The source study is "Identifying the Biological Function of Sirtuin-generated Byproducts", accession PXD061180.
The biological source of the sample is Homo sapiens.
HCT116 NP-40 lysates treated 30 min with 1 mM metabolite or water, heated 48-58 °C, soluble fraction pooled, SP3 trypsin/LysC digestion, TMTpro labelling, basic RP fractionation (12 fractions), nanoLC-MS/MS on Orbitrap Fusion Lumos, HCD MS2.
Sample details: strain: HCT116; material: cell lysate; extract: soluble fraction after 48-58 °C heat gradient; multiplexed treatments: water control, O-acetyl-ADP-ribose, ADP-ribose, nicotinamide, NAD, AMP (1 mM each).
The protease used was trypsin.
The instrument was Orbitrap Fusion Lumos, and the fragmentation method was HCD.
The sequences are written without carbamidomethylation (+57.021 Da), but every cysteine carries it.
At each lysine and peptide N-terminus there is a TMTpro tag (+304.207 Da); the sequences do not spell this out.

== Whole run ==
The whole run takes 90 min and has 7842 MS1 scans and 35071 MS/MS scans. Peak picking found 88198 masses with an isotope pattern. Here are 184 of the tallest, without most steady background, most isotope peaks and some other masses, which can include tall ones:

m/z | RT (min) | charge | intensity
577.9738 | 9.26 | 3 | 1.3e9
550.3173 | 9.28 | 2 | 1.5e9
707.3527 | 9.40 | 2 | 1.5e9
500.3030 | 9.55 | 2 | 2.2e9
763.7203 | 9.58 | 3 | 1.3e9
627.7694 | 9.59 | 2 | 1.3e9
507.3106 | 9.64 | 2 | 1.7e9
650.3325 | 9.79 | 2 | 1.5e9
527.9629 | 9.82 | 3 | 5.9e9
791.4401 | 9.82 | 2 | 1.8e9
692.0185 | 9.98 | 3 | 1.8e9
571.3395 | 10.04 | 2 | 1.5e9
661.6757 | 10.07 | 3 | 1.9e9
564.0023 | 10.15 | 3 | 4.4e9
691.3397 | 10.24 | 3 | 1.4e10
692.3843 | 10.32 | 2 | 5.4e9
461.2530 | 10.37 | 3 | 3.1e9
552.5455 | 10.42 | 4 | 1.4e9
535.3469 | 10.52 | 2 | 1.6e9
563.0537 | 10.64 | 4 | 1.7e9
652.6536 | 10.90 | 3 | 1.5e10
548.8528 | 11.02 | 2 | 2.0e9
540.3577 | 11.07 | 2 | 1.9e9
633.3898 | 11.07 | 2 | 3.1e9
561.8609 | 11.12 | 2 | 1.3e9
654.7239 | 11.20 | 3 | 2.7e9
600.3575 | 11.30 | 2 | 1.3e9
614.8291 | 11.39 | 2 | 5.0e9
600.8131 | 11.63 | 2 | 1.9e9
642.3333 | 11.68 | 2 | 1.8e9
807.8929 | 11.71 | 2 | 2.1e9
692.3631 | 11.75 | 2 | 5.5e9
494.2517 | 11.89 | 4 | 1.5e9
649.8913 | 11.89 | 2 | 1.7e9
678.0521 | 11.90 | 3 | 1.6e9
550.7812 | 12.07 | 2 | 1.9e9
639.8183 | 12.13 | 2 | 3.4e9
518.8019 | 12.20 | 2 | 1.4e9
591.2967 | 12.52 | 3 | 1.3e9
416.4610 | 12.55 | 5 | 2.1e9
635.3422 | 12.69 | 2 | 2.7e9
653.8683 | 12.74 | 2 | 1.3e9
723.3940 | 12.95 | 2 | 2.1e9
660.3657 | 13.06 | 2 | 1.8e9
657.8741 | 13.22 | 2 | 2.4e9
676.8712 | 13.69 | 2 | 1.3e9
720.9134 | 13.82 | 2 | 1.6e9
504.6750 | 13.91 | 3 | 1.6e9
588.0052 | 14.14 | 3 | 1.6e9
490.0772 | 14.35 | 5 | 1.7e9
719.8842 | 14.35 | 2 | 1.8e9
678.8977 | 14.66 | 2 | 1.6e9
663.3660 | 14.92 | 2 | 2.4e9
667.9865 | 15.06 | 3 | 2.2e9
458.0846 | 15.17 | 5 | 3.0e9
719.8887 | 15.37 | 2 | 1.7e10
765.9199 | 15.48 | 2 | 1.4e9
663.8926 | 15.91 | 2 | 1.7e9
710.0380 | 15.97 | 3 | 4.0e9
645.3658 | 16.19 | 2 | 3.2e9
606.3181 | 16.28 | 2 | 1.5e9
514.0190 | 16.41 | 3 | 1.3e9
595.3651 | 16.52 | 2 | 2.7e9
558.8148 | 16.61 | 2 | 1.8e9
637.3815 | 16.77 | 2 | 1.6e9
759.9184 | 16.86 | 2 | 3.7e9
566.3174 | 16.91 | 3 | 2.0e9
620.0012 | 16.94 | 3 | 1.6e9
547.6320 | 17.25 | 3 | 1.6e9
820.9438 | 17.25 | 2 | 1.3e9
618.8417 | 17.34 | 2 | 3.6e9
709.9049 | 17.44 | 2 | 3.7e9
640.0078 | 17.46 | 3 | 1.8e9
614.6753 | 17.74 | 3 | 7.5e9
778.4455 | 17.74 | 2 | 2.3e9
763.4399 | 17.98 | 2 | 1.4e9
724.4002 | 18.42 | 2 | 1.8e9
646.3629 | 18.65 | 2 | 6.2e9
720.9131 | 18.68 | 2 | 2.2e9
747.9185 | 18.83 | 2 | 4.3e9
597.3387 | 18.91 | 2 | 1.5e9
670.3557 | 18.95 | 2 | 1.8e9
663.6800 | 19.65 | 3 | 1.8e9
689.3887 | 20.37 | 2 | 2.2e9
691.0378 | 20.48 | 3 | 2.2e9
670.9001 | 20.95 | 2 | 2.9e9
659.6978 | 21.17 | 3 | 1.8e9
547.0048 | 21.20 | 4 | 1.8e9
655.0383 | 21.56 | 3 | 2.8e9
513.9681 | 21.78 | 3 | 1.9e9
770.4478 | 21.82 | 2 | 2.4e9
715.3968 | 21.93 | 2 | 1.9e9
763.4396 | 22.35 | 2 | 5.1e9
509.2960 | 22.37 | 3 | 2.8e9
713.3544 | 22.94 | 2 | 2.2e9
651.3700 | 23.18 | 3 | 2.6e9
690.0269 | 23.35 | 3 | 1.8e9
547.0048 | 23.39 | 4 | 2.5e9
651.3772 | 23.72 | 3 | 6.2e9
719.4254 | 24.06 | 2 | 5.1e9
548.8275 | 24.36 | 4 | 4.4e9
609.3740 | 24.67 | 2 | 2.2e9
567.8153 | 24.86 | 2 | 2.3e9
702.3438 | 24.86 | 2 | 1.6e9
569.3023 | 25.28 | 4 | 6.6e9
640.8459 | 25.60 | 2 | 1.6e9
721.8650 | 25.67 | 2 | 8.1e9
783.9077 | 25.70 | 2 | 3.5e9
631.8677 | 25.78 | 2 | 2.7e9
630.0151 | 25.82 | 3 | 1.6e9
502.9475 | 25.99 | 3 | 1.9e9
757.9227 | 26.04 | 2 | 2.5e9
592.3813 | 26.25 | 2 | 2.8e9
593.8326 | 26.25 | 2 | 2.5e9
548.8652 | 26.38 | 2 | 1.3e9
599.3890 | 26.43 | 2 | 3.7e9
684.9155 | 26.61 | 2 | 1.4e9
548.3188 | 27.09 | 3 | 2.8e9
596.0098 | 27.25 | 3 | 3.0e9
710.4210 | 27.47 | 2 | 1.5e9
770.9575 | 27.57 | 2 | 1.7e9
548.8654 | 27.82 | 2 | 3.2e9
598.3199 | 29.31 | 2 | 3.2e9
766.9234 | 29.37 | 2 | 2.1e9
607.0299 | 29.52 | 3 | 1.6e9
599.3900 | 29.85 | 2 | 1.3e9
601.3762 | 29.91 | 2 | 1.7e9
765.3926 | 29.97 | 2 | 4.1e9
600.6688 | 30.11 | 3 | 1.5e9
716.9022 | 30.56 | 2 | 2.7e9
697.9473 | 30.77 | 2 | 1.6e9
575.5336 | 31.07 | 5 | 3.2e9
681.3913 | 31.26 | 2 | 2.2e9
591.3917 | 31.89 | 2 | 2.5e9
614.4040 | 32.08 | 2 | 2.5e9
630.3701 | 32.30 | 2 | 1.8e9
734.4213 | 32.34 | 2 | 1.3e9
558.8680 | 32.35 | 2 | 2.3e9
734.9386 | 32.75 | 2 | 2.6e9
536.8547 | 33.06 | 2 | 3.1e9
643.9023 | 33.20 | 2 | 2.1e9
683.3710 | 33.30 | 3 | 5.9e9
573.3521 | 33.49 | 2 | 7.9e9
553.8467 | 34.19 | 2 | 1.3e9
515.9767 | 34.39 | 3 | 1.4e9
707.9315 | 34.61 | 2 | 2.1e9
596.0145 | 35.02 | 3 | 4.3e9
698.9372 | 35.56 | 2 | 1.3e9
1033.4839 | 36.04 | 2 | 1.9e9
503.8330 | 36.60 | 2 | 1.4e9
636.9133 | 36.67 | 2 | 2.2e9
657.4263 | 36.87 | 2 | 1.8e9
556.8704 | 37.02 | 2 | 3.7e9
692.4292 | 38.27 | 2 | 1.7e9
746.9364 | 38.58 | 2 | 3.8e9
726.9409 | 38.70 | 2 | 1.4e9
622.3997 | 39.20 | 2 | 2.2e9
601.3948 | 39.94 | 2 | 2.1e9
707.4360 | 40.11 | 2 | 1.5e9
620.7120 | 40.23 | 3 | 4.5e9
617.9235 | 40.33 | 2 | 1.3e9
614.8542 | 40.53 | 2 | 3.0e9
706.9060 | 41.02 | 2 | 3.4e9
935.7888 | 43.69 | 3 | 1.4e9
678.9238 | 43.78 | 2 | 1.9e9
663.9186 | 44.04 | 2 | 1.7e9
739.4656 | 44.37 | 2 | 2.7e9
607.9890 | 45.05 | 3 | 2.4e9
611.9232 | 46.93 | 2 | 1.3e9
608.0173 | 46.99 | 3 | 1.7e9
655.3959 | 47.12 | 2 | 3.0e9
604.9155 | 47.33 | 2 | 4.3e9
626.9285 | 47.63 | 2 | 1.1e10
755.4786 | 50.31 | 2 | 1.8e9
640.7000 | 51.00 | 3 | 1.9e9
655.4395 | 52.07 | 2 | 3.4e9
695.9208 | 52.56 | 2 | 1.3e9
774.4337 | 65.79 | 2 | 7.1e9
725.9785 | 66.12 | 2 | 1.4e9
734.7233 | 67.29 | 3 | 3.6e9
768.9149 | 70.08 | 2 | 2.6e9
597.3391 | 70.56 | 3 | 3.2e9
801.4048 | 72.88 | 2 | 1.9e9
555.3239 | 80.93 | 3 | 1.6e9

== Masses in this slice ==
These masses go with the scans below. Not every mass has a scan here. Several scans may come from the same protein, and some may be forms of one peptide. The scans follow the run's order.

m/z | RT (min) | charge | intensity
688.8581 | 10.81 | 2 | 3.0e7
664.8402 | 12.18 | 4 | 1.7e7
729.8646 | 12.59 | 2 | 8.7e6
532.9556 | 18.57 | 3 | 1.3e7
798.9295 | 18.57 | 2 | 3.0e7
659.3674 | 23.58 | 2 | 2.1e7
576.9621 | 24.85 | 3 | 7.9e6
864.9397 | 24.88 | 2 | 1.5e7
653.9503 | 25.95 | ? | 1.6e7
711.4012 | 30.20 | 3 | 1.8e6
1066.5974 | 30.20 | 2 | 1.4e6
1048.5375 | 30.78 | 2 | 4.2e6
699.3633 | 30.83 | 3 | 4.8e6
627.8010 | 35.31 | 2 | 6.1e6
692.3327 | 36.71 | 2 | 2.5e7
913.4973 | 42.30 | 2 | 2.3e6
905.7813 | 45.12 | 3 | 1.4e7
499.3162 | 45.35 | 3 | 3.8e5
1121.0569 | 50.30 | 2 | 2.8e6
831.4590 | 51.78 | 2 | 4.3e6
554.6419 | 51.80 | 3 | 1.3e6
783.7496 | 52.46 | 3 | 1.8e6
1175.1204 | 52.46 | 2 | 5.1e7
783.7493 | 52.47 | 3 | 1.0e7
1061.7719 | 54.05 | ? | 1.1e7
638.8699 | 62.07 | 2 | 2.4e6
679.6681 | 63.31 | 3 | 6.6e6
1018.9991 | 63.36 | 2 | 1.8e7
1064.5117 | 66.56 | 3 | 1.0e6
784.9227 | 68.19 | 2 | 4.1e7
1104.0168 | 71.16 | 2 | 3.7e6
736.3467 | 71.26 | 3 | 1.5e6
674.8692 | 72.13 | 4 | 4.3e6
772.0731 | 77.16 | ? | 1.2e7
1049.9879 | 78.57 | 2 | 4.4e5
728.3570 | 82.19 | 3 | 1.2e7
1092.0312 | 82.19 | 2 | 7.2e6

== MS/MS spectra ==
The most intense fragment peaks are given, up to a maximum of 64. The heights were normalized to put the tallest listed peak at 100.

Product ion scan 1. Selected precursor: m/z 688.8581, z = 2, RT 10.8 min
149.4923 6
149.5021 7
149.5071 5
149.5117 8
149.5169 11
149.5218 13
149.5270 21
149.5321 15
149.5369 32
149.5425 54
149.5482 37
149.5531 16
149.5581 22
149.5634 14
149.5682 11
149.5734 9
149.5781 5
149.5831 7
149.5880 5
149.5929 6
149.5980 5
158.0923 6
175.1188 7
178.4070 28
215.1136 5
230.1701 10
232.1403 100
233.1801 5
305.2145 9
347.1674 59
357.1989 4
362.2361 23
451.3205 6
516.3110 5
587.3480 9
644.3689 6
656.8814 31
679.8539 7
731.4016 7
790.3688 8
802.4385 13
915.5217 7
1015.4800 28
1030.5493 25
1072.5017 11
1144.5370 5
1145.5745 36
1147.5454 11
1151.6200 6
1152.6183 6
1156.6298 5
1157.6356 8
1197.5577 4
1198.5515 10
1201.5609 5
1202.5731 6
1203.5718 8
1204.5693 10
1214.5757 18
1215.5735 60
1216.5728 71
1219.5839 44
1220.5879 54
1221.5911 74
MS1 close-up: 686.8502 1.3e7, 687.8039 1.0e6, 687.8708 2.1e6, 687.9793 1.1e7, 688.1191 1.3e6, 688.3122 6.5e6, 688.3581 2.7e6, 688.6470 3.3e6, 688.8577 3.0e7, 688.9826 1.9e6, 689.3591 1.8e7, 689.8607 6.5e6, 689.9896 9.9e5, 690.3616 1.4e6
Marked peaks: y1-NH3 (158.0923) | y1 (175.1188) | y2-NH3 (215.1136) | y2 (232.1403) | tag ion (305.2145) | y3 (347.1674) | b1 (362.2361) | b3 (516.3110) | b4 (587.3480) | b5 (644.3689) | p-H2O^2 (679.8539) | b6 (731.4016) | y8 (790.3688) | b7 (802.4385) | b8 (915.5217) | y11 (1015.4800) | b9 (1030.5493) | b10 (1145.5745)
Sequences that fit: {"GPGAGSALDDGR": 0.99}
From: AP-2 complex subunit alpha-1 (AP2A1, O95782)

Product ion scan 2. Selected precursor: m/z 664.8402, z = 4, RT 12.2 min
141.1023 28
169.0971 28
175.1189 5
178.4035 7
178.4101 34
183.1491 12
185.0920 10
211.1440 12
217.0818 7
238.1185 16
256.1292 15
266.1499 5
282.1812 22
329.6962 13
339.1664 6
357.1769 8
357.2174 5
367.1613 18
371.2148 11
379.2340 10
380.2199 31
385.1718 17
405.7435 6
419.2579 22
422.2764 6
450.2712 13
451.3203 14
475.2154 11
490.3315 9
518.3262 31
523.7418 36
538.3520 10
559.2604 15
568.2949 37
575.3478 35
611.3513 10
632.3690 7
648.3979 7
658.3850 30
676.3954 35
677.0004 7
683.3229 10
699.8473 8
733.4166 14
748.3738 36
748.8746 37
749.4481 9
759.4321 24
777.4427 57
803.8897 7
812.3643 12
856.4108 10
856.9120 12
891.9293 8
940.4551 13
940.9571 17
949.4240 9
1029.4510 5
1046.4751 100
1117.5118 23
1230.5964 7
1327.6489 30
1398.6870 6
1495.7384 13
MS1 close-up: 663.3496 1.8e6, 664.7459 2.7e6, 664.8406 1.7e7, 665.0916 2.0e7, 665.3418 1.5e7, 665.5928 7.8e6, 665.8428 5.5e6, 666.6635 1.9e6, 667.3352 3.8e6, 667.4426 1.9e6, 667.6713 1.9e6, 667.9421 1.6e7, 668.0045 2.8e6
Marked peaks: internal PA-CO (141.1023) | internal PA (169.0971) | y1 (175.1189) | internal PL-CO (183.1491) | internal PL (211.1440) | internal SE (217.0818) | internal PAS-H2O (238.1185) | internal PAS (256.1292) | internal PAP (266.1499) | internal APL (282.1812) | internal GTTP (357.1769) | internal PAPL (379.2340) | internal PASE (385.1718) | b2 (419.2579) | internal PAPLA (450.2712) | y7^2 (475.2154) | a3 (490.3315) | b3 (518.3262) | y8^2 (523.7418) | y9^2 (559.2604) | y4 (568.2949) | b4 (575.3478) | a5 (648.3979) | b5-H2O (658.3850) | b5 (676.3954) | y5 (683.3229) | y12^2 (699.8473) | y13^2 (748.3738) | y13^2+i (748.8746) | a6 (749.4481) | b6-H2O (759.4321) | b6 (777.4427) | y14-H2O^2 (803.8897) | y6 (812.3643) | y15^2 (856.4108) | y15^2+i (856.9120) | y16^2 (891.9293) | y17^2 (940.4551) | y17^2+i (940.9571) | y7 (949.4240) | y8-NH3 (1029.4510) | y8 (1046.4751) | y9 (1117.5118) | y10 (1230.5964) | y11 (1327.6489) | y12 (1398.6870) | y13 (1495.7384)
Sequences that fit: {"GGVGTTPASEPAPLAPHEDHQQR": 0.99}
From: Calmin (CLMN, Q96JQ2)

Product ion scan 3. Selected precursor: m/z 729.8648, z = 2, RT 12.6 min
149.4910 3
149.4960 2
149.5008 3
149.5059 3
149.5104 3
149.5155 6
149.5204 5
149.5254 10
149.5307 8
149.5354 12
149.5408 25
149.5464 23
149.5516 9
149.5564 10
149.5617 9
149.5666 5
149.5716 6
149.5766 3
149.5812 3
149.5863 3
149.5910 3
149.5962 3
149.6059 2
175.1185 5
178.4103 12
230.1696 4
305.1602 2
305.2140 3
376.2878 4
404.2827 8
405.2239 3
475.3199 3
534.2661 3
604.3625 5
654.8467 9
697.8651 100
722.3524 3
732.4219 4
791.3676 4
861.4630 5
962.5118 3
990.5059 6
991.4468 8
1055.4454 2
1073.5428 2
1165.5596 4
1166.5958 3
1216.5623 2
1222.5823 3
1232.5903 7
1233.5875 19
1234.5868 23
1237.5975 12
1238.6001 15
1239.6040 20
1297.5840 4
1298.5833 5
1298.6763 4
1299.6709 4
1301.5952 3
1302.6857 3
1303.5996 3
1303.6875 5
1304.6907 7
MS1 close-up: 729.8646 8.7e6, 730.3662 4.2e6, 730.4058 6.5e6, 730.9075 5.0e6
Marked peaks: y1 (175.1185) | y2-NH3 (305.1602) | tag ion (305.2140) | a1 (376.2878) | b1 (404.2827) | y3-CH4SO (405.2239) | b2 (475.3199) | y4-CH4SO (534.2661) | b3 (604.3625) | p-CH4SO^2 (697.8651) | b4 (732.4219) | y6-CH4SO (791.3676) | b5 (861.4630) | a6 (962.5118) | b6 (990.5059) | y8-CH4SO (991.4468) | y8 (1055.4454) | b7-CH4SO (1073.5428)
Sequences that fit: {"VAEQEEM(ox)FR": 0.90}
From: Inter-alpha-trypsin inhibitor heavy chain H4 (ITIH4, Q3T052, Bos taurus), a common contaminant

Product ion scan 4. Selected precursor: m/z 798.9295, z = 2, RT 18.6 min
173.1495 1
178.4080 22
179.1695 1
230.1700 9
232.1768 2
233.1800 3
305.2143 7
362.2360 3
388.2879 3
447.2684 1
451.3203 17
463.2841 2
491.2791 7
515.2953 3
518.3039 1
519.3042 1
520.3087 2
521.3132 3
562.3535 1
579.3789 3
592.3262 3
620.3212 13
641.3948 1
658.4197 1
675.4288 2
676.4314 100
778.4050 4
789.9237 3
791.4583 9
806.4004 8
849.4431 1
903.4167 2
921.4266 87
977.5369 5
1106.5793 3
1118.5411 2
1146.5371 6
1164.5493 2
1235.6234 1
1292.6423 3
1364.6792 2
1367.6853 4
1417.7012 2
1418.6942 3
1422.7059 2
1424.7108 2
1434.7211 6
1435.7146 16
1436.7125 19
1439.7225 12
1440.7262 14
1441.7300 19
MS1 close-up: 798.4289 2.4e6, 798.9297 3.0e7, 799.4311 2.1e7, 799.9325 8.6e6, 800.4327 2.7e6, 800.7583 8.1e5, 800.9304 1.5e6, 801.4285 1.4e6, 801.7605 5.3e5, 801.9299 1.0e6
Marked peaks: tag ion (305.2143) | b1 (362.2360) | y1 (451.3203) | a2 (463.2841) | b2 (491.2791) | y2-NH3 (562.3535) | y2 (579.3789) | a3 (592.3262) | b3 (620.3212) | y3-H2O (658.4197) | y3 (676.4314) | a4 (778.4050) | p-H2O^2 (789.9237) | y4 (791.4583) | b4 (806.4004) | b5-H2O (903.4167) | b5 (921.4266) | y5 (977.5369) | y6 (1106.5793) | a7 (1118.5411) | b7 (1146.5371) | y7 (1235.6234)
Sequences that fit: {"GEEWDPQK": 0.99}
From: Sperm-associated antigen 7 (SPAG7, O75391)

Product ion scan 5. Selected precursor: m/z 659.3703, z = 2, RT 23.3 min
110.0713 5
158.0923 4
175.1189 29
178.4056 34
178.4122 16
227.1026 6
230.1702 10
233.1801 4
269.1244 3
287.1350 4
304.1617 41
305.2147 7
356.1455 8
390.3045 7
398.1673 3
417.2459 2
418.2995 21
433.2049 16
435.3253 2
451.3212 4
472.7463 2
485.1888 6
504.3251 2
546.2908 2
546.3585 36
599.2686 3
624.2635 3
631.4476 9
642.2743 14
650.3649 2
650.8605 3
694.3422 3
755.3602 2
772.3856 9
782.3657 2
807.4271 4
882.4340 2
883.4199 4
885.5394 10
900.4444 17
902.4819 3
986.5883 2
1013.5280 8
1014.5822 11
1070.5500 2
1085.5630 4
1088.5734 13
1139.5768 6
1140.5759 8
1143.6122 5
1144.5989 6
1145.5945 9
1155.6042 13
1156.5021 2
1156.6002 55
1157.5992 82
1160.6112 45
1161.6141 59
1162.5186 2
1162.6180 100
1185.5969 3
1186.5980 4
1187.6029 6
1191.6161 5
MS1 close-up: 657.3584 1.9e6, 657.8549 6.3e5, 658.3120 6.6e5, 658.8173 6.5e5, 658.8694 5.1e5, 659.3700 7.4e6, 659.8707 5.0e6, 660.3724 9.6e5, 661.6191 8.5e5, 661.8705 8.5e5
Marked peaks: y1-NH3 (158.0923) | y1 (175.1189) | y2-NH3 (287.1350) | y2 (304.1617) | tag ion (305.2147) | internal PEE (356.1455) | a1 (390.3045) | b1 (418.2995) | y3 (433.2049) | internal PEEE (485.1888) | b2 (546.3585) | a3 (631.4476) | y5-NH3 (642.2743) | p-H2O^2 (650.3649) | p-NH3^2 (650.8605) | y6-NH3 (755.3602) | y6 (772.3856) | y7-H2O (882.4340) | y7-NH3 (883.4199) | b5 (885.5394) | y7 (900.4444) | a6 (986.5883) | b6 (1014.5822)
Sequences that fit: {"LQIPEEER": 0.95}
From: Protein regulator of cytokinesis 1 (PRC1, O43663)

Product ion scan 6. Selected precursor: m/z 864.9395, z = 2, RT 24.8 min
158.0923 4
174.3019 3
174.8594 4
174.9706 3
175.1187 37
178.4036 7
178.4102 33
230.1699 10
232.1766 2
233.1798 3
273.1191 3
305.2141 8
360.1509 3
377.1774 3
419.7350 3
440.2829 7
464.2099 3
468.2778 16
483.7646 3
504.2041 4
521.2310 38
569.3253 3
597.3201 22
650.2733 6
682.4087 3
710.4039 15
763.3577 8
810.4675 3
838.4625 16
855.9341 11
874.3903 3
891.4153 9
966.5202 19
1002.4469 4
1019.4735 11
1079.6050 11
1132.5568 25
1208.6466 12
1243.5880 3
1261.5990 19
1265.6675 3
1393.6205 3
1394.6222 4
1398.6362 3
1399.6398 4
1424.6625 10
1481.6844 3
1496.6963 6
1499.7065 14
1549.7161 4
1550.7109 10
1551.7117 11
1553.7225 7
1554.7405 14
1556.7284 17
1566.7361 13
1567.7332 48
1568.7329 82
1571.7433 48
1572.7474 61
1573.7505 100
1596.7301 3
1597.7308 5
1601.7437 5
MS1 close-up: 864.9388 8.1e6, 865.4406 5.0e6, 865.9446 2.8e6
Marked peaks: y1-NH3 (158.0923) | y1 (175.1187) | y2-NH3 (273.1191) | tag ion (305.2141) | y3-NH3 (360.1509) | y3 (377.1774) | a1 (440.2829) | y4 (464.2099) | b1 (468.2778) | y5-NH3 (504.2041) | y5 (521.2310) | a2 (569.3253) | b2 (597.3201) | y6 (650.2733) | a3 (682.4087) | b3 (710.4039) | y7 (763.3577) | a4 (810.4675) | b4 (838.4625) | p-H2O^2 (855.9341) | y8-NH3 (874.3903) | y8 (891.4153) | b5 (966.5202) | y9-NH3 (1002.4469) | y9 (1019.4735) | b6 (1079.6050) | y10 (1132.5568) | b7 (1208.6466) | y11-H2O (1243.5880) | y11 (1261.5990) | b8 (1265.6675)
Sequences that fit: {"YELQQLEGSSDR": 0.99}
From: DNA repair protein RAD50 (RAD50, Q92878)

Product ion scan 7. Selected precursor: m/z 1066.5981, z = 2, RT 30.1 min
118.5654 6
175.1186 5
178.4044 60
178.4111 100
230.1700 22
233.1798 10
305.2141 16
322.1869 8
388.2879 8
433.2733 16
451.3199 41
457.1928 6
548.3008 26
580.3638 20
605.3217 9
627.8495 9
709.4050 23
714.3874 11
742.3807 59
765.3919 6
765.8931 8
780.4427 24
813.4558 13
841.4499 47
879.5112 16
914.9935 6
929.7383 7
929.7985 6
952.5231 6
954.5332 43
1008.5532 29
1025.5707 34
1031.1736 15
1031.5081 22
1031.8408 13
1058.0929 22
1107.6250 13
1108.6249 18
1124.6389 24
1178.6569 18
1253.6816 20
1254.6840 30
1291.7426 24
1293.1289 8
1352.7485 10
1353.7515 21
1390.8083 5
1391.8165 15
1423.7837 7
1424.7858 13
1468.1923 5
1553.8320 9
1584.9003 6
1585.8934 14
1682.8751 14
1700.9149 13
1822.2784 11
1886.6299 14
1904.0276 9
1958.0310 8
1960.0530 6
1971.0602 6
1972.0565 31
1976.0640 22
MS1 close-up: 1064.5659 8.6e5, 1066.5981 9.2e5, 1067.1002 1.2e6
Marked peaks: tag ion (305.2141) | b1 (433.2733) | y1 (451.3199) | b2 (548.3008) | y2 (580.3638) | b3 (605.3217) | y3 (709.4050) | a4 (714.3874) | b4 (742.3807) | y4 (780.4427) | a5 (813.4558) | b5 (841.4499) | y5 (879.5112) | b6 (954.5332) | y6 (1008.5532) | b7 (1025.5707) | p-NH3^2 (1058.0929) | y7 (1107.6250) | y7+i (1108.6249) | b8 (1124.6389) | y8 (1178.6569) | b9 (1253.6816) | y9 (1291.7426) | b10 (1352.7485) | y10 (1390.8083) | b11 (1423.7837) | y12 (1584.9003)
Sequences that fit: {"QDGHVLAVEVAEEK": 0.99}
From: Calmin (CLMN, Q96JQ2)

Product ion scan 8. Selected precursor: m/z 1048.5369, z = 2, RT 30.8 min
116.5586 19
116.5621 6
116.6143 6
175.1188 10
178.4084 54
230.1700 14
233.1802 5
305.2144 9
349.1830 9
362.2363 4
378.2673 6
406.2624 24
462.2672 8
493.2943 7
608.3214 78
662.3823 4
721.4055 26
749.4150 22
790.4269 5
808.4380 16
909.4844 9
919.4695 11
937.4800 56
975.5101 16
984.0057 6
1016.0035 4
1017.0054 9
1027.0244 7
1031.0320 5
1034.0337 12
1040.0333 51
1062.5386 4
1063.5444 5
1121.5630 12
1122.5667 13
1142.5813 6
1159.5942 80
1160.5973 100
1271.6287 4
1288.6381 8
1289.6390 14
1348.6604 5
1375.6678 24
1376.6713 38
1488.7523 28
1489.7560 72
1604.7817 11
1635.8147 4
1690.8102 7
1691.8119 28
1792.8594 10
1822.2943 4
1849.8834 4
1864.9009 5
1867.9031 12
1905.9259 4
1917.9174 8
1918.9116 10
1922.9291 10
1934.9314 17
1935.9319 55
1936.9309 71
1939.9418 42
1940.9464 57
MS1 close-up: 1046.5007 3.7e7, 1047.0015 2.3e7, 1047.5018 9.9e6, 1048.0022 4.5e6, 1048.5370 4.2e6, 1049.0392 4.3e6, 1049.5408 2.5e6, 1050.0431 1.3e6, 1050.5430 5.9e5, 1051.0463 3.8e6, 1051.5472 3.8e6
Marked peaks: y1 (175.1188) | tag ion (305.2144) | y3 (349.1830) | a1 (378.2673) | b1 (406.2624) | y4 (462.2672) | b2 (493.2943) | b3 (608.3214) | y6 (662.3823) | b4 (721.4055) | y7 (749.4150) | b5-H2O (790.4269) | b5 (808.4380) | a6 (909.4844) | b6-H2O (919.4695) | b6 (937.4800) | y9 (975.5101) | p-NH3^2 (1040.0333) | y10 (1062.5386) | y10+i (1063.5444) | b8 (1121.5630) | b8+i (1122.5667) | y11 (1159.5942) | y11+i (1160.5973) | y12 (1288.6381) | y13 (1375.6678) | y13+i (1376.6713) | y14 (1488.7523) | y16 (1690.8102)
Sequences that fit: {"TSDISEPSPESSILSSR": 0.99}
From: Calmin (CLMN, Q96JQ2)

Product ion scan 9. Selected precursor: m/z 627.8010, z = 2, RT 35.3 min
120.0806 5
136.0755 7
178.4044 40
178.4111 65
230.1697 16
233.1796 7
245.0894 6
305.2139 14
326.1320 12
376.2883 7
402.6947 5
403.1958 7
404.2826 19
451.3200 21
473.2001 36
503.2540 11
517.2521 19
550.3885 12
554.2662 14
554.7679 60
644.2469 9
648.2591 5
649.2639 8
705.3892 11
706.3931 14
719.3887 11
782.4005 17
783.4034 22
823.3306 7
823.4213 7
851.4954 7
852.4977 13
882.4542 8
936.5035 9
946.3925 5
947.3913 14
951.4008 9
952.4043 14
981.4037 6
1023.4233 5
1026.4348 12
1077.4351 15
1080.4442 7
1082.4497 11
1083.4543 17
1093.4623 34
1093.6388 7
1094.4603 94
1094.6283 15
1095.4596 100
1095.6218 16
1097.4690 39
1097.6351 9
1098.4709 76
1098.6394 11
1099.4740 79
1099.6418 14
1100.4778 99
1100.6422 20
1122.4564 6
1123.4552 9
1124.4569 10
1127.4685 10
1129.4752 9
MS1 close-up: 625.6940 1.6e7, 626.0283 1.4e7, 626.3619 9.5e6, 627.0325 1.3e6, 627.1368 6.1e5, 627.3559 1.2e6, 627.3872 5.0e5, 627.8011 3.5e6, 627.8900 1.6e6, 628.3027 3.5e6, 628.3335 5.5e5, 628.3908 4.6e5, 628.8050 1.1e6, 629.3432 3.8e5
Marked peaks: none
Sequences that fit: unidentified

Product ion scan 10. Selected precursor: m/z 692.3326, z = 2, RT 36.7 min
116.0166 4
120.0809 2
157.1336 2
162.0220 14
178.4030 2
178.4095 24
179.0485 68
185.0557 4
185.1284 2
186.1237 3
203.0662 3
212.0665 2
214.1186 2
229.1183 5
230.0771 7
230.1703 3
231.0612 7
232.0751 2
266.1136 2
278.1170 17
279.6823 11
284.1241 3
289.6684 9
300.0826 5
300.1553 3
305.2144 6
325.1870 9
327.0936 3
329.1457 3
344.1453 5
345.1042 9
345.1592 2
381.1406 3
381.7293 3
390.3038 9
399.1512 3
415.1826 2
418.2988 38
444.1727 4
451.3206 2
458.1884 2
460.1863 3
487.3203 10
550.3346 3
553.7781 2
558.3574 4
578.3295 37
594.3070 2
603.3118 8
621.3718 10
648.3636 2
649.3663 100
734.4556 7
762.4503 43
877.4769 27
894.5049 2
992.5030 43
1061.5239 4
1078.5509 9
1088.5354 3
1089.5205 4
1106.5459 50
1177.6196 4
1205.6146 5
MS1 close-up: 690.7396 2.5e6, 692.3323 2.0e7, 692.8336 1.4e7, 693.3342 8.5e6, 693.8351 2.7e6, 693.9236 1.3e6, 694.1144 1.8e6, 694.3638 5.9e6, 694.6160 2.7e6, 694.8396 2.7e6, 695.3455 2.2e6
Marked peaks: internal AL-CO (157.1336) | y1 (179.0485) | internal AL (185.1284) | internal NV-CO (186.1237) | internal DD-CO (203.0662) | internal NV (214.1186) | internal LD (229.1183) | internal DN (230.0771) | internal DD (231.0612) | internal CA (232.0751) | y2 (278.1170) | internal ALD (300.1553) | tag ion (305.2144) | internal DNV (329.1457) | internal LDD (344.1453) | internal DDN (345.1042) | internal CAL (345.1592) | a1 (390.3038) | internal ALDD (415.1826) | b1 (418.2988) | internal DDNV (444.1727) | internal LDDN (458.1884) | internal CALD (460.1863) | a2 (550.3346) | b2 (578.3295) | a3 (621.3718) | b3 (649.3663) | a4 (734.4556) | b4 (762.4503) | b5 (877.4769) | b6 (992.5030) | a7 (1078.5509) | b7-H2O (1088.5354) | b7-NH3 (1089.5205) | b7 (1106.5459) | a8 (1177.6196) | b8 (1205.6146)
Sequences that fit: {"ICALDDNVC": 0.99}
From: Proteasome subunit alpha type-7 (PSMA7, O14818)

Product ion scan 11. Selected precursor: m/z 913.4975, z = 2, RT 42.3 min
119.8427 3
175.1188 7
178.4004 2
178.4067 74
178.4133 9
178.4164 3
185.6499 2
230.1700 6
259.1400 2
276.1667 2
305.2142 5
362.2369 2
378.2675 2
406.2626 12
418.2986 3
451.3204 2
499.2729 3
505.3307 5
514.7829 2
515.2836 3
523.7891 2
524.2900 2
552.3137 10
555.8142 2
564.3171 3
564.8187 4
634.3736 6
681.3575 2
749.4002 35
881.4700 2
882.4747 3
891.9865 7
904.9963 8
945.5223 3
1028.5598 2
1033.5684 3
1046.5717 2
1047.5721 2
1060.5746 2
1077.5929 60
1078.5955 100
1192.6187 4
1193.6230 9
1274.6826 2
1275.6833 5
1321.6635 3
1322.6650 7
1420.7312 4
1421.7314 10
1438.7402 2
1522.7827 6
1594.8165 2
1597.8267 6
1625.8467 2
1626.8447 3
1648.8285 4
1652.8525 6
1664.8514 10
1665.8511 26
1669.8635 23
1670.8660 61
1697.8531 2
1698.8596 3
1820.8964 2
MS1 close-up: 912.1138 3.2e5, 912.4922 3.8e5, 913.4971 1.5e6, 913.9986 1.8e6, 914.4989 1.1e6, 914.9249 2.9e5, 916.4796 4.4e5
Marked peaks: y1 (175.1188) | y2-NH3 (259.1400) | y2 (276.1667) | tag ion (305.2142) | a1 (378.2675) | b1 (406.2626) | b2 (505.3307) | y4 (552.3137) | b3 (634.3736) | y5 (681.3575) | b4 (749.4002) | y7 (881.4700) | b6 (945.5223) | b7-H2O (1028.5598) | b7 (1046.5717) | b7+i (1047.5721) | y9-NH3 (1060.5746) | y9 (1077.5929) | y10 (1192.6187) | b9 (1274.6826) | y11 (1321.6635) | y12 (1420.7312)
Sequences that fit: {"TVEDPVTVEYITR": 0.99}
From: Proteasome subunit alpha type-7 (PSMA7, O14818) (or a close relative)

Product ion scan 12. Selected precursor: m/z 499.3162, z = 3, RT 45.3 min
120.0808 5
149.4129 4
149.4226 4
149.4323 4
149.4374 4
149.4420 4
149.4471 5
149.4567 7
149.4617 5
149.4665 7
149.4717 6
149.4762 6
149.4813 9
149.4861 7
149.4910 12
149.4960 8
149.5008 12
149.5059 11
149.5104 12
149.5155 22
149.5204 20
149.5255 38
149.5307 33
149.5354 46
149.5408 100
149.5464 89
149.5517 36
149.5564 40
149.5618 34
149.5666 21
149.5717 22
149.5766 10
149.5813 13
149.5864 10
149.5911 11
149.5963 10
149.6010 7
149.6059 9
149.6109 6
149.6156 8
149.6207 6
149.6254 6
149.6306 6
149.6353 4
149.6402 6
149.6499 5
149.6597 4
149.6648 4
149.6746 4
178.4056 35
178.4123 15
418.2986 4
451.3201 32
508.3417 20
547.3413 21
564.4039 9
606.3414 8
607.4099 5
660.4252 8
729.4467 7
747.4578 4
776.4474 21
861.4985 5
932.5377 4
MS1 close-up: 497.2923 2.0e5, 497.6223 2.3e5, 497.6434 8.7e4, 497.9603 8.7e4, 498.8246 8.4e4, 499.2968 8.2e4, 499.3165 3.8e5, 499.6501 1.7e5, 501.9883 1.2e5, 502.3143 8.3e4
Marked peaks: b1 (418.2986) | y1 (451.3201) | b2 (547.3413) | y2 (564.4039) | b3 (660.4252) | b4-H2O (729.4467) | b4 (747.4578) | b5 (861.4985) | b6 (932.5377)
Sequences that fit: {"LEISNAIK": 0.90}
From: Nuclear body protein SP140-like protein (SP140L, Q9H930)

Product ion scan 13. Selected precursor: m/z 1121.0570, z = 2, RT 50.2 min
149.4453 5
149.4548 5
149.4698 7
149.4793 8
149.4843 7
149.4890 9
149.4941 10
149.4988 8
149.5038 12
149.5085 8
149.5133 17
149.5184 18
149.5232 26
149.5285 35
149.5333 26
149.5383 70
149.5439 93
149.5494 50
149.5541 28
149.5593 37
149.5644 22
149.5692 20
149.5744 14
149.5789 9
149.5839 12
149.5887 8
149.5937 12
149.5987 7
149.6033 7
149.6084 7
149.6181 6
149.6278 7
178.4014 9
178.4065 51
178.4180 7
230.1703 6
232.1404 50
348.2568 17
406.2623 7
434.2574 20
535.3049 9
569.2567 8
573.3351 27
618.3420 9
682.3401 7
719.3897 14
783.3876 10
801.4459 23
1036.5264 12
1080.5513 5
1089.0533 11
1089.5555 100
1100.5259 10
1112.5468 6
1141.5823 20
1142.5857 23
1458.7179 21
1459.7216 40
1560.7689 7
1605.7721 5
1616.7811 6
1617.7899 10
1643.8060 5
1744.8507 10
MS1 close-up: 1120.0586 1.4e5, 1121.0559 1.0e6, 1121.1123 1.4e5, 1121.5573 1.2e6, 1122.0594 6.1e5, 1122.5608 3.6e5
Marked peaks: y2 (232.1404) | a1 (406.2623) | b1 (434.2574) | b2 (535.3049) | y5 (573.3351) | b3-CH4SO (618.3420) | b3 (682.3401) | b4-CH4SO (719.3897) | b4 (783.3876) | y7 (801.4459) | b7-CH4SO (1036.5264) | p-CH4SO^2 (1089.0533) | b7 (1100.5259) | p-NH3^2 (1112.5468) | y10 (1141.5823) | y10+i (1142.5857) | y13 (1458.7179)
Sequences that fit: {"ETM(ox)TPGYPQDLDIIDGR": 0.99}
From: Tensin-3 (TNS3, Q68CZ2)

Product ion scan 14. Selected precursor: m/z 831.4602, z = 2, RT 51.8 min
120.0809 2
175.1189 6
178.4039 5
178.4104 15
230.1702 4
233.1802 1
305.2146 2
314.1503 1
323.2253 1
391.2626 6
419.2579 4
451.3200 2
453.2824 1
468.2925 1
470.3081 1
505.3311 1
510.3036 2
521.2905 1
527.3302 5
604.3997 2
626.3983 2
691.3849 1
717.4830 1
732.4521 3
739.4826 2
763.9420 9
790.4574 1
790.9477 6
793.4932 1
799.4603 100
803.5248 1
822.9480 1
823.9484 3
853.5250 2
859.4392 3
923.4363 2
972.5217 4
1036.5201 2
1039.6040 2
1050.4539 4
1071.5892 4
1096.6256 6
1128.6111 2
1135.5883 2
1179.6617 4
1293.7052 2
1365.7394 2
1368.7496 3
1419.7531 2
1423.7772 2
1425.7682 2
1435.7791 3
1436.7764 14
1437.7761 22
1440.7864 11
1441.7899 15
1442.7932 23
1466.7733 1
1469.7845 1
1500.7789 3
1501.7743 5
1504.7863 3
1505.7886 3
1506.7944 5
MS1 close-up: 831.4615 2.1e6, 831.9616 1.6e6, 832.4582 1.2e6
Marked peaks: y1 (175.1189) | tag ion (305.2146) | a1 (391.2626) | b1 (419.2579) | y4-NH3 (453.2824) | y4 (470.3081) | y5-NH3 (510.3036) | y5 (527.3302) | y6 (626.3983) | y7 (739.4826) | p-CH4SO^2 (799.4603) | p-NH3^2 (822.9480) | y8 (853.5250) | b5-CH4SO (859.4392) | b5 (923.4363) | b6-CH4SO (972.5217) | b6 (1036.5201) | y9 (1039.6040) | b7-CH4SO (1071.5892) | y10 (1096.6256) | b8-CH4SO (1128.6111) | b7 (1135.5883) | y11-CH4SO (1179.6617) | b11-H2O (1469.7845)
Sequences that fit: {"NM(ox)GWNLVGPVVR": 0.90}
From: Glomulin (GLMN, Q92990)

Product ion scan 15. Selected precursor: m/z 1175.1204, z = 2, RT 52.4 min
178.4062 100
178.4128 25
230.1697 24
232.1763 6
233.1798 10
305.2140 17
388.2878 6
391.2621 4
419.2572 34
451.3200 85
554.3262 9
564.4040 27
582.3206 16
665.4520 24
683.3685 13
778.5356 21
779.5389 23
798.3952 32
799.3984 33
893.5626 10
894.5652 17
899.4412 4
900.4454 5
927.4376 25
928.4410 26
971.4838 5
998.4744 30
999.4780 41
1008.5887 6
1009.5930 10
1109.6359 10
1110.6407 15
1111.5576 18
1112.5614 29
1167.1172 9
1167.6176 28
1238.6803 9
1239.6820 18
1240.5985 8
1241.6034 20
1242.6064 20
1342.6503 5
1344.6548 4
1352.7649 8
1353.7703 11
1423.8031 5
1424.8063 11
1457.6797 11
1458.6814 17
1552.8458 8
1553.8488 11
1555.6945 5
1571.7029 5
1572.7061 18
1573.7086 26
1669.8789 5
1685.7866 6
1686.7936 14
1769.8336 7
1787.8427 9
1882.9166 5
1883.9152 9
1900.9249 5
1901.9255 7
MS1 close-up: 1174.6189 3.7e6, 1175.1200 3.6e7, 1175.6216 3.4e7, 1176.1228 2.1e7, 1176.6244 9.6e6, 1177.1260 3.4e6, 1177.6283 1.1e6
Marked peaks: tag ion (305.2140) | a1 (391.2621) | b1 (419.2572) | y1 (451.3200) | a2 (554.3262) | y2 (564.4040) | b2 (582.3206) | y3 (665.4520) | b3 (683.3685) | y4 (778.5356) | b4 (798.3952) | b4+i (799.3984) | y5 (893.5626) | a5 (899.4412) | a5+i (900.4454) | b5 (927.4376) | b5+i (928.4410) | b6 (998.4744) | y6 (1008.5887) | y7 (1109.6359) | b7 (1111.5576) | y8 (1238.6803) | b8 (1240.5985) | b11 (1571.7029)
Sequences that fit: {"NYTDEAIETDDLTIK": 0.99}
From: Proteasome subunit alpha type-7 (PSMA7, O14818)

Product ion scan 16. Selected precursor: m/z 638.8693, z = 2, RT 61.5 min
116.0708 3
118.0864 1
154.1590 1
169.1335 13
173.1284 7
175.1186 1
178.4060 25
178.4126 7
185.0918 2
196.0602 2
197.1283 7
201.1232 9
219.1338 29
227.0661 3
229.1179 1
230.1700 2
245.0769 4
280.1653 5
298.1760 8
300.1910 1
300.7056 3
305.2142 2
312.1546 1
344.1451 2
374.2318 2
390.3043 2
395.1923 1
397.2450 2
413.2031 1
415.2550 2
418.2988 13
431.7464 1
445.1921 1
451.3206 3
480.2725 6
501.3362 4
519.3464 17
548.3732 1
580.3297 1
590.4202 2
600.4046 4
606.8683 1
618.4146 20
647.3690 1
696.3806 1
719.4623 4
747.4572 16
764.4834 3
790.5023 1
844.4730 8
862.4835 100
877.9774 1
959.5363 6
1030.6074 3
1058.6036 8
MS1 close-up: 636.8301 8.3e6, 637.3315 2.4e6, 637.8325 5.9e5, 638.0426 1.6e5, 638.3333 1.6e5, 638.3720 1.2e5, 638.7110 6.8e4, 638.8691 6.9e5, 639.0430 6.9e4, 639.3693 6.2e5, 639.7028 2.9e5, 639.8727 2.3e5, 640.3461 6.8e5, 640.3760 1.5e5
Marked peaks: y1 (118.0864) | internal PV-CO (169.1335) | internal PV (197.1283) | y2-H2O (201.1232) | y2 (219.1338) | internal ED-H2O (227.0661) | internal VE (229.1179) | internal ED (245.0769) | internal PVT-H2O (280.1653) | internal PVT (298.1760) | y3-H2O (300.1910) | tag ion (305.2142) | internal DPV (312.1546) | internal VED (344.1451) | a1 (390.3043) | y4-H2O (397.2450) | internal DPVT (413.2031) | y4 (415.2550) | b1 (418.2988) | internal TVED (445.1921) | b2-H2O (501.3362) | b2 (519.3464) | a3 (590.4202) | b3-H2O (600.4046) | b3 (618.4146) | a4 (719.4623) | b4 (747.4572) | b5-H2O (844.4730) | b5 (862.4835) | b6 (959.5363) | a7 (1030.6074) | b7 (1058.6036)
Sequences that fit: {"LTVEDPVTV": 0.99}
From: Proteasome subunit alpha type-7 (PSMA7, O14818) (or a close relative)

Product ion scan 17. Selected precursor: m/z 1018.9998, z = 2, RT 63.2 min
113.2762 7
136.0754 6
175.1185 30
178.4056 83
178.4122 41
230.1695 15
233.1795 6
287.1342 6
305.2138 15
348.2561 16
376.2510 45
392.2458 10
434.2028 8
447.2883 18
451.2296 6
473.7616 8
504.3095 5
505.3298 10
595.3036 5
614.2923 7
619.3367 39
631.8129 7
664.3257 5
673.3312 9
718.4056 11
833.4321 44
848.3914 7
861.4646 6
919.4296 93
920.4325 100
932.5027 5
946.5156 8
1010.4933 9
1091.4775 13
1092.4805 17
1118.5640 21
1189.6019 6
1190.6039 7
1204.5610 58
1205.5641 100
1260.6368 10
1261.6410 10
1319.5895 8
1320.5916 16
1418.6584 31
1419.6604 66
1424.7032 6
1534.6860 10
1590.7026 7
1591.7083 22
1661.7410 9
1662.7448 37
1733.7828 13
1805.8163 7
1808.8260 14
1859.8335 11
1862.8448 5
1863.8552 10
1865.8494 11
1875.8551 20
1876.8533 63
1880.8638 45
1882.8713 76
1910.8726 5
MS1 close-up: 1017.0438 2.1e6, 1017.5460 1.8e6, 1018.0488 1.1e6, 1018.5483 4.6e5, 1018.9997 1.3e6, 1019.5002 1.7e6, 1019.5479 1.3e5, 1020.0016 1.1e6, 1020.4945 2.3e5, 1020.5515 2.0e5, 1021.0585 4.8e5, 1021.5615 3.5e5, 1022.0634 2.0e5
Marked peaks: Y immonium (136.0754) | y1 (175.1185) | y2-NH3 (287.1342) | tag ion (305.2138) | a1 (348.2561) | b1 (376.2510) | y3-NH3 (434.2028) | b2 (447.2883) | y3 (451.2296) | b3 (504.3095) | y4 (614.2923) | b4 (619.3367) | b5 (718.4056) | b6 (833.4321) | y6 (848.3914) | y7 (919.4296) | y7+i (920.4325) | b7 (946.5156) | y9 (1091.4775) | y9+i (1092.4805) | b9 (1118.5640) | b10 (1189.6019) | b10+i (1190.6039) | y10 (1204.5610) | b11 (1260.6368) | b11+i (1261.6410) | y11 (1319.5895) | y12 (1418.6584) | y14 (1590.7026) | y15 (1661.7410)
Sequences that fit: {"AAGDVDIGDAAYYFER": 0.99}
From: Tumor-associated calcium signal transducer 2 (TACSTD2, P09758)

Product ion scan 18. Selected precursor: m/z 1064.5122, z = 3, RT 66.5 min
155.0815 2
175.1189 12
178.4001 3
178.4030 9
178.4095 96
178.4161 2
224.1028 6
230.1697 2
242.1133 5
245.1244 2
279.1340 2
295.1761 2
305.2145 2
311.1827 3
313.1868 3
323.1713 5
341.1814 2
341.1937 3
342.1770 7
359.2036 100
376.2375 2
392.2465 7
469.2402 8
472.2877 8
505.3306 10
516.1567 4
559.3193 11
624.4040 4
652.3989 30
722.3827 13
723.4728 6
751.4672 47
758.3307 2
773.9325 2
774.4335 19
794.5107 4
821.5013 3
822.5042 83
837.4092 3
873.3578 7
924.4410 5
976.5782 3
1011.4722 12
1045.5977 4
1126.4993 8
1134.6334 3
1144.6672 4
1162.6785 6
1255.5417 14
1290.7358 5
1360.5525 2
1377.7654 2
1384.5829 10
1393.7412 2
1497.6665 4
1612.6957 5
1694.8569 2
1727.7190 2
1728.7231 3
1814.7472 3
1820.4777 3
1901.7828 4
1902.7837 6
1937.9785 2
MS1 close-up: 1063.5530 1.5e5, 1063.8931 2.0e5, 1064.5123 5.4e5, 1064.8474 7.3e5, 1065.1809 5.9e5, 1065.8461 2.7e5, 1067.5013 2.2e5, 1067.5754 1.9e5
Marked peaks: internal PG (155.0815) | y1 (175.1189) | internal PGS-H2O (224.1028) | internal PGS (242.1133) | y2-NH3 (245.1244) | tag ion (305.2145) | internal PGSV (341.1814) | y3-H2O (341.1937) | y3-NH3 (342.1770) | y3 (359.2036) | b1 (392.2465) | internal PGSVQ (469.2402) | y4 (472.2877) | b2 (505.3306) | y5 (559.3193) | a3 (624.4040) | b3 (652.3989) | y6 (722.3827) | a4 (723.4728) | b4 (751.4672) | a5 (794.5107) | b5 (822.5042) | y7 (837.4092) | y8 (924.4410) | b7 (976.5782) | y9 (1011.4722) | b8-H2O (1045.5977) | y10 (1126.4993) | b9-H2O (1144.6672) | b9 (1162.6785) | y11 (1255.5417) | b10 (1290.7358) | b11 (1377.7654) | y12 (1384.5829) | y13 (1497.6665) | y14 (1612.6957) | b14 (1694.8569) | y15 (1727.7190) | y15+i (1728.7231) | y16 (1814.7472) | y17 (1901.7828) | y17+i (1902.7837)
Sequences that fit: {"SLFVAPGSVQSSDDLEEDSSDYSIPSR": 0.99}
From: Calmin (CLMN, Q96JQ2)

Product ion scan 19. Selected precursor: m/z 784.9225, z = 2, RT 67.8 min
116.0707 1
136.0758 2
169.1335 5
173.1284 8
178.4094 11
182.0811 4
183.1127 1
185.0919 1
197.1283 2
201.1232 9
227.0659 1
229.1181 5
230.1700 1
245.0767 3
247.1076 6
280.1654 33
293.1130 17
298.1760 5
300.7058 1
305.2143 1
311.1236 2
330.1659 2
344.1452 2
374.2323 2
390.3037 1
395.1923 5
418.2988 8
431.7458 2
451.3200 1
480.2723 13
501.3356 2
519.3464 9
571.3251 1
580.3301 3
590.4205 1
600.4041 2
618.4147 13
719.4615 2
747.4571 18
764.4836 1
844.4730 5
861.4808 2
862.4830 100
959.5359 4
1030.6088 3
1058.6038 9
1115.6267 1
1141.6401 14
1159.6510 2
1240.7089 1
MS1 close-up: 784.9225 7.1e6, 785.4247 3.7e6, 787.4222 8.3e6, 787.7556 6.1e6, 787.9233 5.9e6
Relative to scan 16, this peptide measures about 292.11 Da heavier. Shared peaks include that scan's b1, b2, b3, b4, b5, b6 and b7.
Marked peaks: Y immonium (136.0758) | internal PV-CO (169.1335) | internal TV-CO (173.1284) | y1 (182.0811) | internal TV-H2O (183.1127) | internal PV (197.1283) | internal TV (201.1232) | internal ED-H2O (227.0659) | internal VE (229.1181) | internal ED (245.0767) | internal PVT-H2O (280.1654) | y2-H2O (293.1130) | internal PVT (298.1760) | tag ion (305.2143) | y2 (311.1236) | internal TVE (330.1659) | internal VED (344.1452) | a1 (390.3037) | b1 (418.2988) | b2-H2O (501.3356) | b2 (519.3464) | a3 (590.4205) | b3-H2O (600.4041) | b3 (618.4147) | a4 (719.4615) | b4 (747.4571) | b5-H2O (844.4730) | b5 (862.4830) | b6 (959.5359) | a7 (1030.6088) | b7 (1058.6038) | b8-H2O (1141.6401) | b8 (1159.6510) | b9-H2O (1240.7089)
Sequences that fit: {"LTVEDPVTVEY": 0.99}
From: Proteasome subunit alpha type-7 (PSMA7, O14818) (or a close relative)

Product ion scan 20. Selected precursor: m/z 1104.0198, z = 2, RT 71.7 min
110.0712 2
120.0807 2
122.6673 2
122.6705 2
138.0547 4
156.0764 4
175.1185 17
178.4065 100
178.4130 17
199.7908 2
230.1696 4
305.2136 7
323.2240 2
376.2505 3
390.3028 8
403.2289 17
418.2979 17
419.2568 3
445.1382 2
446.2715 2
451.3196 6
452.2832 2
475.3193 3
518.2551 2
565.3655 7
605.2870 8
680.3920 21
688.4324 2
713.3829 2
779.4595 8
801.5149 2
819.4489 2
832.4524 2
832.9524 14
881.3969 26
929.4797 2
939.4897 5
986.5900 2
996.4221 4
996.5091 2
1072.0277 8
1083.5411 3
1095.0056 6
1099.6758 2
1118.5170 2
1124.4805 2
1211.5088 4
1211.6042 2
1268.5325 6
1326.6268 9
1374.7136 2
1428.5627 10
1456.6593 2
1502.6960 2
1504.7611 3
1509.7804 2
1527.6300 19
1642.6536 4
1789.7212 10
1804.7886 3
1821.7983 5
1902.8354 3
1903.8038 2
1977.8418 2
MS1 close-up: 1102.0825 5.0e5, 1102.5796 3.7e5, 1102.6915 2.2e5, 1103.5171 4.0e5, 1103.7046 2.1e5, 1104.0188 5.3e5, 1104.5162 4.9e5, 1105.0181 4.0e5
Marked peaks: F immonium (120.0807) | y1 (175.1185) | tag ion (305.2136) | a1 (390.3028) | y3 (403.2289) | b1 (418.2979) | y4 (518.2551) | b2 (565.3655) | y5 (605.2870) | b3 (680.3920) | b4 (779.4595) | y7 (881.3969) | b5 (939.4897) | y8 (996.4221) | b6 (996.5091) | b7 (1083.5411) | p-H2O^2 (1095.0056) | y9 (1124.4805) | y10 (1211.5088) | b8 (1211.6042) | y11 (1268.5325) | b9 (1326.6268) | y12 (1428.5627) | b10-NH3 (1456.6593) | y13 (1527.6300) | y14 (1642.6536) | y15 (1789.7212) | b13 (1804.7886)
Sequences that fit: {"LFDVCGSQDFESDLDR": 0.99}
From: DNA repair protein RAD50 (RAD50, Q92878)

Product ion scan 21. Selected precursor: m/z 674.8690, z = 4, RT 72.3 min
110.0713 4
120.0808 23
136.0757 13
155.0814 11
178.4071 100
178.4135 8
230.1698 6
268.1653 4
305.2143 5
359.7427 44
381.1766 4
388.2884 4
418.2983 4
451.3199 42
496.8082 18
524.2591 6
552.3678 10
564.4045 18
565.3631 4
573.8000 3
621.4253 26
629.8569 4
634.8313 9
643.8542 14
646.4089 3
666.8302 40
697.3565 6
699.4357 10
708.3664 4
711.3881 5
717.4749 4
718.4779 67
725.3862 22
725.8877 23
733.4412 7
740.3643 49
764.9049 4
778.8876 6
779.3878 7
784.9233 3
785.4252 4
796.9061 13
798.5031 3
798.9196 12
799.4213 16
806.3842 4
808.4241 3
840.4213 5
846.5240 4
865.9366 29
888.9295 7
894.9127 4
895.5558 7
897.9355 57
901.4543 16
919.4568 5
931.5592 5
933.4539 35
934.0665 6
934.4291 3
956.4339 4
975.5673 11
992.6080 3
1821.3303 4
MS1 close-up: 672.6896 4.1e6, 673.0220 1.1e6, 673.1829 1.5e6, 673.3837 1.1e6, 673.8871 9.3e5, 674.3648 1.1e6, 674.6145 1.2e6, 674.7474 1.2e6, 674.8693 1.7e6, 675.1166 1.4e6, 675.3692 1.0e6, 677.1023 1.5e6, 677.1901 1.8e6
Marked peaks: F immonium (120.0808) | internal PG (155.0814) | internal IPG (268.1653) | tag ion (305.2143) | y4^2 (359.7427) | y1 (451.3199) | y2 (564.4045) | b7^2 (573.8000) | y3 (621.4253) | b9^2 (666.8302) | y4 (718.4779) | b10^2 (740.3643) | b11^2 (796.9061) | b12^2 (840.4213) | b13-H2O^2 (888.9295) | b13^2 (897.9355) | b14^2 (933.4539)
Sequences that fit: {"QRPPSEM(ox)ADFLSDAIPGLK": 0.95}
From: TBC1 domain family member 15 (TBC1D15, Q8TC07)

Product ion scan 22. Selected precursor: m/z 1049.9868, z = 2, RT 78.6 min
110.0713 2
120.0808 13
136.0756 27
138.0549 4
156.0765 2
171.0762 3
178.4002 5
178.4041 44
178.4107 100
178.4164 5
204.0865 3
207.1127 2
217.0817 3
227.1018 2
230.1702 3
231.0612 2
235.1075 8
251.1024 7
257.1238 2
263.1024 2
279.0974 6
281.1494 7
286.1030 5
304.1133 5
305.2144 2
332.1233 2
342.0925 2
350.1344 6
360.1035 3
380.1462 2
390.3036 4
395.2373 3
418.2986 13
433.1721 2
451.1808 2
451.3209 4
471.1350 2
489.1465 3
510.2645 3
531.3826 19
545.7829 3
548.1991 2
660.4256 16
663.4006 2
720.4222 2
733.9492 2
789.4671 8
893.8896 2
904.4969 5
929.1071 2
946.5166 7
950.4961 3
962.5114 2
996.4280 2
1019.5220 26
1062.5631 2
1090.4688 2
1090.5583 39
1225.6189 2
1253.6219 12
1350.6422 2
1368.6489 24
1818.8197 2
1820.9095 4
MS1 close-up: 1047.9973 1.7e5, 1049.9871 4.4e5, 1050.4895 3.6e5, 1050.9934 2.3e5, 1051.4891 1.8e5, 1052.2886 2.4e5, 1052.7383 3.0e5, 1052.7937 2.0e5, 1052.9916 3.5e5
Marked peaks: F immonium (120.0808) | Y immonium (136.0756) | internal AY-CO (207.1127) | internal TD (217.0817) | internal DD (231.0612) | internal AY (235.1075) | internal YD-CO (251.1024) | internal DF (263.1024) | internal YD (279.0974) | y2 (281.1494) | internal STD-H2O (286.1030) | internal STD (304.1133) | tag ion (305.2144) | internal EDD-H2O (342.0925) | internal DAY (350.1344) | internal EDD (360.1035) | internal TDY (380.1462) | a1 (390.3036) | b1 (418.2986) | internal DFST (451.1808) | internal EEDD (489.1465) | b2 (531.3826) | b3 (660.4256) | b4 (789.4671) | b5 (904.4969) | b6 (1019.5220) | a7 (1062.5631) | b7 (1090.5583) | a8 (1225.6189) | b8 (1253.6219) | b9-H2O (1350.6422) | b9 (1368.6489) | b13 (1818.8197)
Sequences that fit: {"IIEEDDAYDFSTDYV": 0.99}
From: Guanine nucleotide-binding protein-like 3 (GNL3, Q9BVP2)

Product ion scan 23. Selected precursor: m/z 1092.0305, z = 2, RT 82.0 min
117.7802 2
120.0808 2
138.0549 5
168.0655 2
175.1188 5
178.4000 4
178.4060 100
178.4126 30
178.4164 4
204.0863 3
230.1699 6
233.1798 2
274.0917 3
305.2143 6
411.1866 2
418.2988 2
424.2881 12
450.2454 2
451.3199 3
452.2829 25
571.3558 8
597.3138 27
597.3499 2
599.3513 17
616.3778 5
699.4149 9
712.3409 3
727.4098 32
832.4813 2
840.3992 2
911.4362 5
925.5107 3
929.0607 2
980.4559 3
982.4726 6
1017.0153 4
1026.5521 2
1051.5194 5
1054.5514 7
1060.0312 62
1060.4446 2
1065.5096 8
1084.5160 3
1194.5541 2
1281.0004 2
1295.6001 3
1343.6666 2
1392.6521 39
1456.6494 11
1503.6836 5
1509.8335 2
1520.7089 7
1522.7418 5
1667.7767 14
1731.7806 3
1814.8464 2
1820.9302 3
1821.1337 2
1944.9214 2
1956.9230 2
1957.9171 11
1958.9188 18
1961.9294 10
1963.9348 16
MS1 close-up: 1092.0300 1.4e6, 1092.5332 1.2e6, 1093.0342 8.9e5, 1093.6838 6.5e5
Marked peaks: F immonium (120.0808) | y1 (175.1188) | tag ion (305.2143) | a1 (424.2881) | y3 (450.2454) | b1 (452.2829) | a2 (571.3558) | y4 (597.3138) | b2 (599.3513) | a3 (699.4149) | y5 (712.3409) | b3 (727.4098) | y6 (840.3992) | y7 (911.4362) | b5 (925.5107) | y8 (982.4726) | a6 (1026.5521) | b6 (1054.5514) | p-CH4SO^2 (1060.0312) | y9-CH4SO (1065.5096) | y10-CH4SO (1194.5541) | y11-CH4SO (1295.6001) | b9 (1343.6666) | y12-CH4SO (1392.6521) | y12 (1456.6494) | y13-CH4SO (1520.7089) | b11-CH4SO (1522.7418) | y14-CH4SO (1667.7767) | y14 (1731.7806)
Sequences that fit: {"FFQPTEM(ox)AAQDFFQR": 0.99}
From: AP-2 complex subunit alpha-1 (AP2A1, O95782)

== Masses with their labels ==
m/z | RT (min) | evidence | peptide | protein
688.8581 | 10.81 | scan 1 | GPGAGSALDDGR | AP2A1
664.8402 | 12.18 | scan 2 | GGVGTTPASEPAPLAPHEDHQQR | CLMN
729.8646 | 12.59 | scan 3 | VAEQEEM(ox)FR | ITIH4 of Bos taurus, a contaminant
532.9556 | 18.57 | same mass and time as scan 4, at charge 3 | GEEWDPQK | SPAG7
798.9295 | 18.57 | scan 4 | GEEWDPQK | SPAG7
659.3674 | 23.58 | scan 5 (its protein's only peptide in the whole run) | LQIPEEER | PRC1 (rests on one peptide)
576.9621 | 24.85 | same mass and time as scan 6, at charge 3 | YELQQLEGSSDR | RAD50
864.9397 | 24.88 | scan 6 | YELQQLEGSSDR | RAD50
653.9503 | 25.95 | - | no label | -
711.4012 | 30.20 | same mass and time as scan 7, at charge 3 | QDGHVLAVEVAEEK | CLMN
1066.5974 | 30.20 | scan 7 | QDGHVLAVEVAEEK | CLMN
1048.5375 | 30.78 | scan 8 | TSDISEPSPESSILSSR | CLMN
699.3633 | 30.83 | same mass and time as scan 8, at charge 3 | TSDISEPSPESSILSSR | CLMN
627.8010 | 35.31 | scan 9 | no label | -
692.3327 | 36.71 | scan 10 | ICALDDNVC | PSMA7
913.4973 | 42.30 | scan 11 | TVEDPVTVEYITR | PSMA7 (or a close relative)
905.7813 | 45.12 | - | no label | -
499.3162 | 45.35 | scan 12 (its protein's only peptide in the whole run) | LEISNAIK | SP140L (rests on one peptide)
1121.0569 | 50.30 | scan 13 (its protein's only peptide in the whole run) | ETM(ox)TPGYPQDLDIIDGR | TNS3 (rests on one peptide)
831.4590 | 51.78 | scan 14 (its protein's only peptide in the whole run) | NM(ox)GWNLVGPVVR | GLMN (rests on one peptide)
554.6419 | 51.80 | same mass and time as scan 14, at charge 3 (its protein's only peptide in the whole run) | NM(ox)GWNLVGPVVR | GLMN (rests on one peptide)
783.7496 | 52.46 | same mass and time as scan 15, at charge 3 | NYTDEAIETDDLTIK | PSMA7
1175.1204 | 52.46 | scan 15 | NYTDEAIETDDLTIK | PSMA7
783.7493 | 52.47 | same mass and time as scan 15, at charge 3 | NYTDEAIETDDLTIK | PSMA7
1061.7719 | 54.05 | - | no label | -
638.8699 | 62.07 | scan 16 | LTVEDPVTV | PSMA7 (or a close relative)
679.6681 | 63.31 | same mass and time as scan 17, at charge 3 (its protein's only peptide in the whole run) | AAGDVDIGDAAYYFER | TACSTD2 (rests on one peptide)
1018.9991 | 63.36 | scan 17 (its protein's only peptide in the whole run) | AAGDVDIGDAAYYFER | TACSTD2 (rests on one peptide)
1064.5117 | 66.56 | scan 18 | SLFVAPGSVQSSDDLEEDSSDYSIPSR | CLMN
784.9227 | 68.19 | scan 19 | LTVEDPVTVEY | PSMA7 (or a close relative)
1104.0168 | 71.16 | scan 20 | LFDVCGSQDFESDLDR | RAD50
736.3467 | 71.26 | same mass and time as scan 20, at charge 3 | LFDVCGSQDFESDLDR | RAD50
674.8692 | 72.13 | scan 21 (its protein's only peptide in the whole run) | QRPPSEM(ox)ADFLSDAIPGLK | TBC1D15 (rests on one peptide)
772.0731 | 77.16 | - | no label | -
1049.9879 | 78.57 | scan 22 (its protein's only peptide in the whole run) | IIEEDDAYDFSTDYV | GNL3 (rests on one peptide)
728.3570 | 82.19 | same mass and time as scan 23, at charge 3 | FFQPTEM(ox)AAQDFFQR | AP2A1
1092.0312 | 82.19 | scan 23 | FFQPTEM(ox)AAQDFFQR | AP2A1

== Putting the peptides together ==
- Scans 1 and 23: 2 peptides of AP-2 complex subunit alpha-1 (AP2A1, O95782). These scans cover residues 621-632 and 864-878 of its 977 residues.
- Scans 2, 7, 8 and 18: 4 peptides of Calmin (CLMN, Q96JQ2). These scans cover residues 395-411, 459-472, 803-825 and 877-903 of its 1002 residues.
- Scans 6 and 20: 2 peptides of DNA repair protein RAD50 (RAD50, Q92878). These scans cover residues 462-473 and 629-644 of its 1312 residues.
- Scans 10, 11, 15, 16 and 19: 5 peptides of Proteasome subunit alpha type-7 (PSMA7, O14818). These scans cover residues 62-70, 96-109 and 175-189 of its 248 residues. 3 of the peptides could also come from a close relative.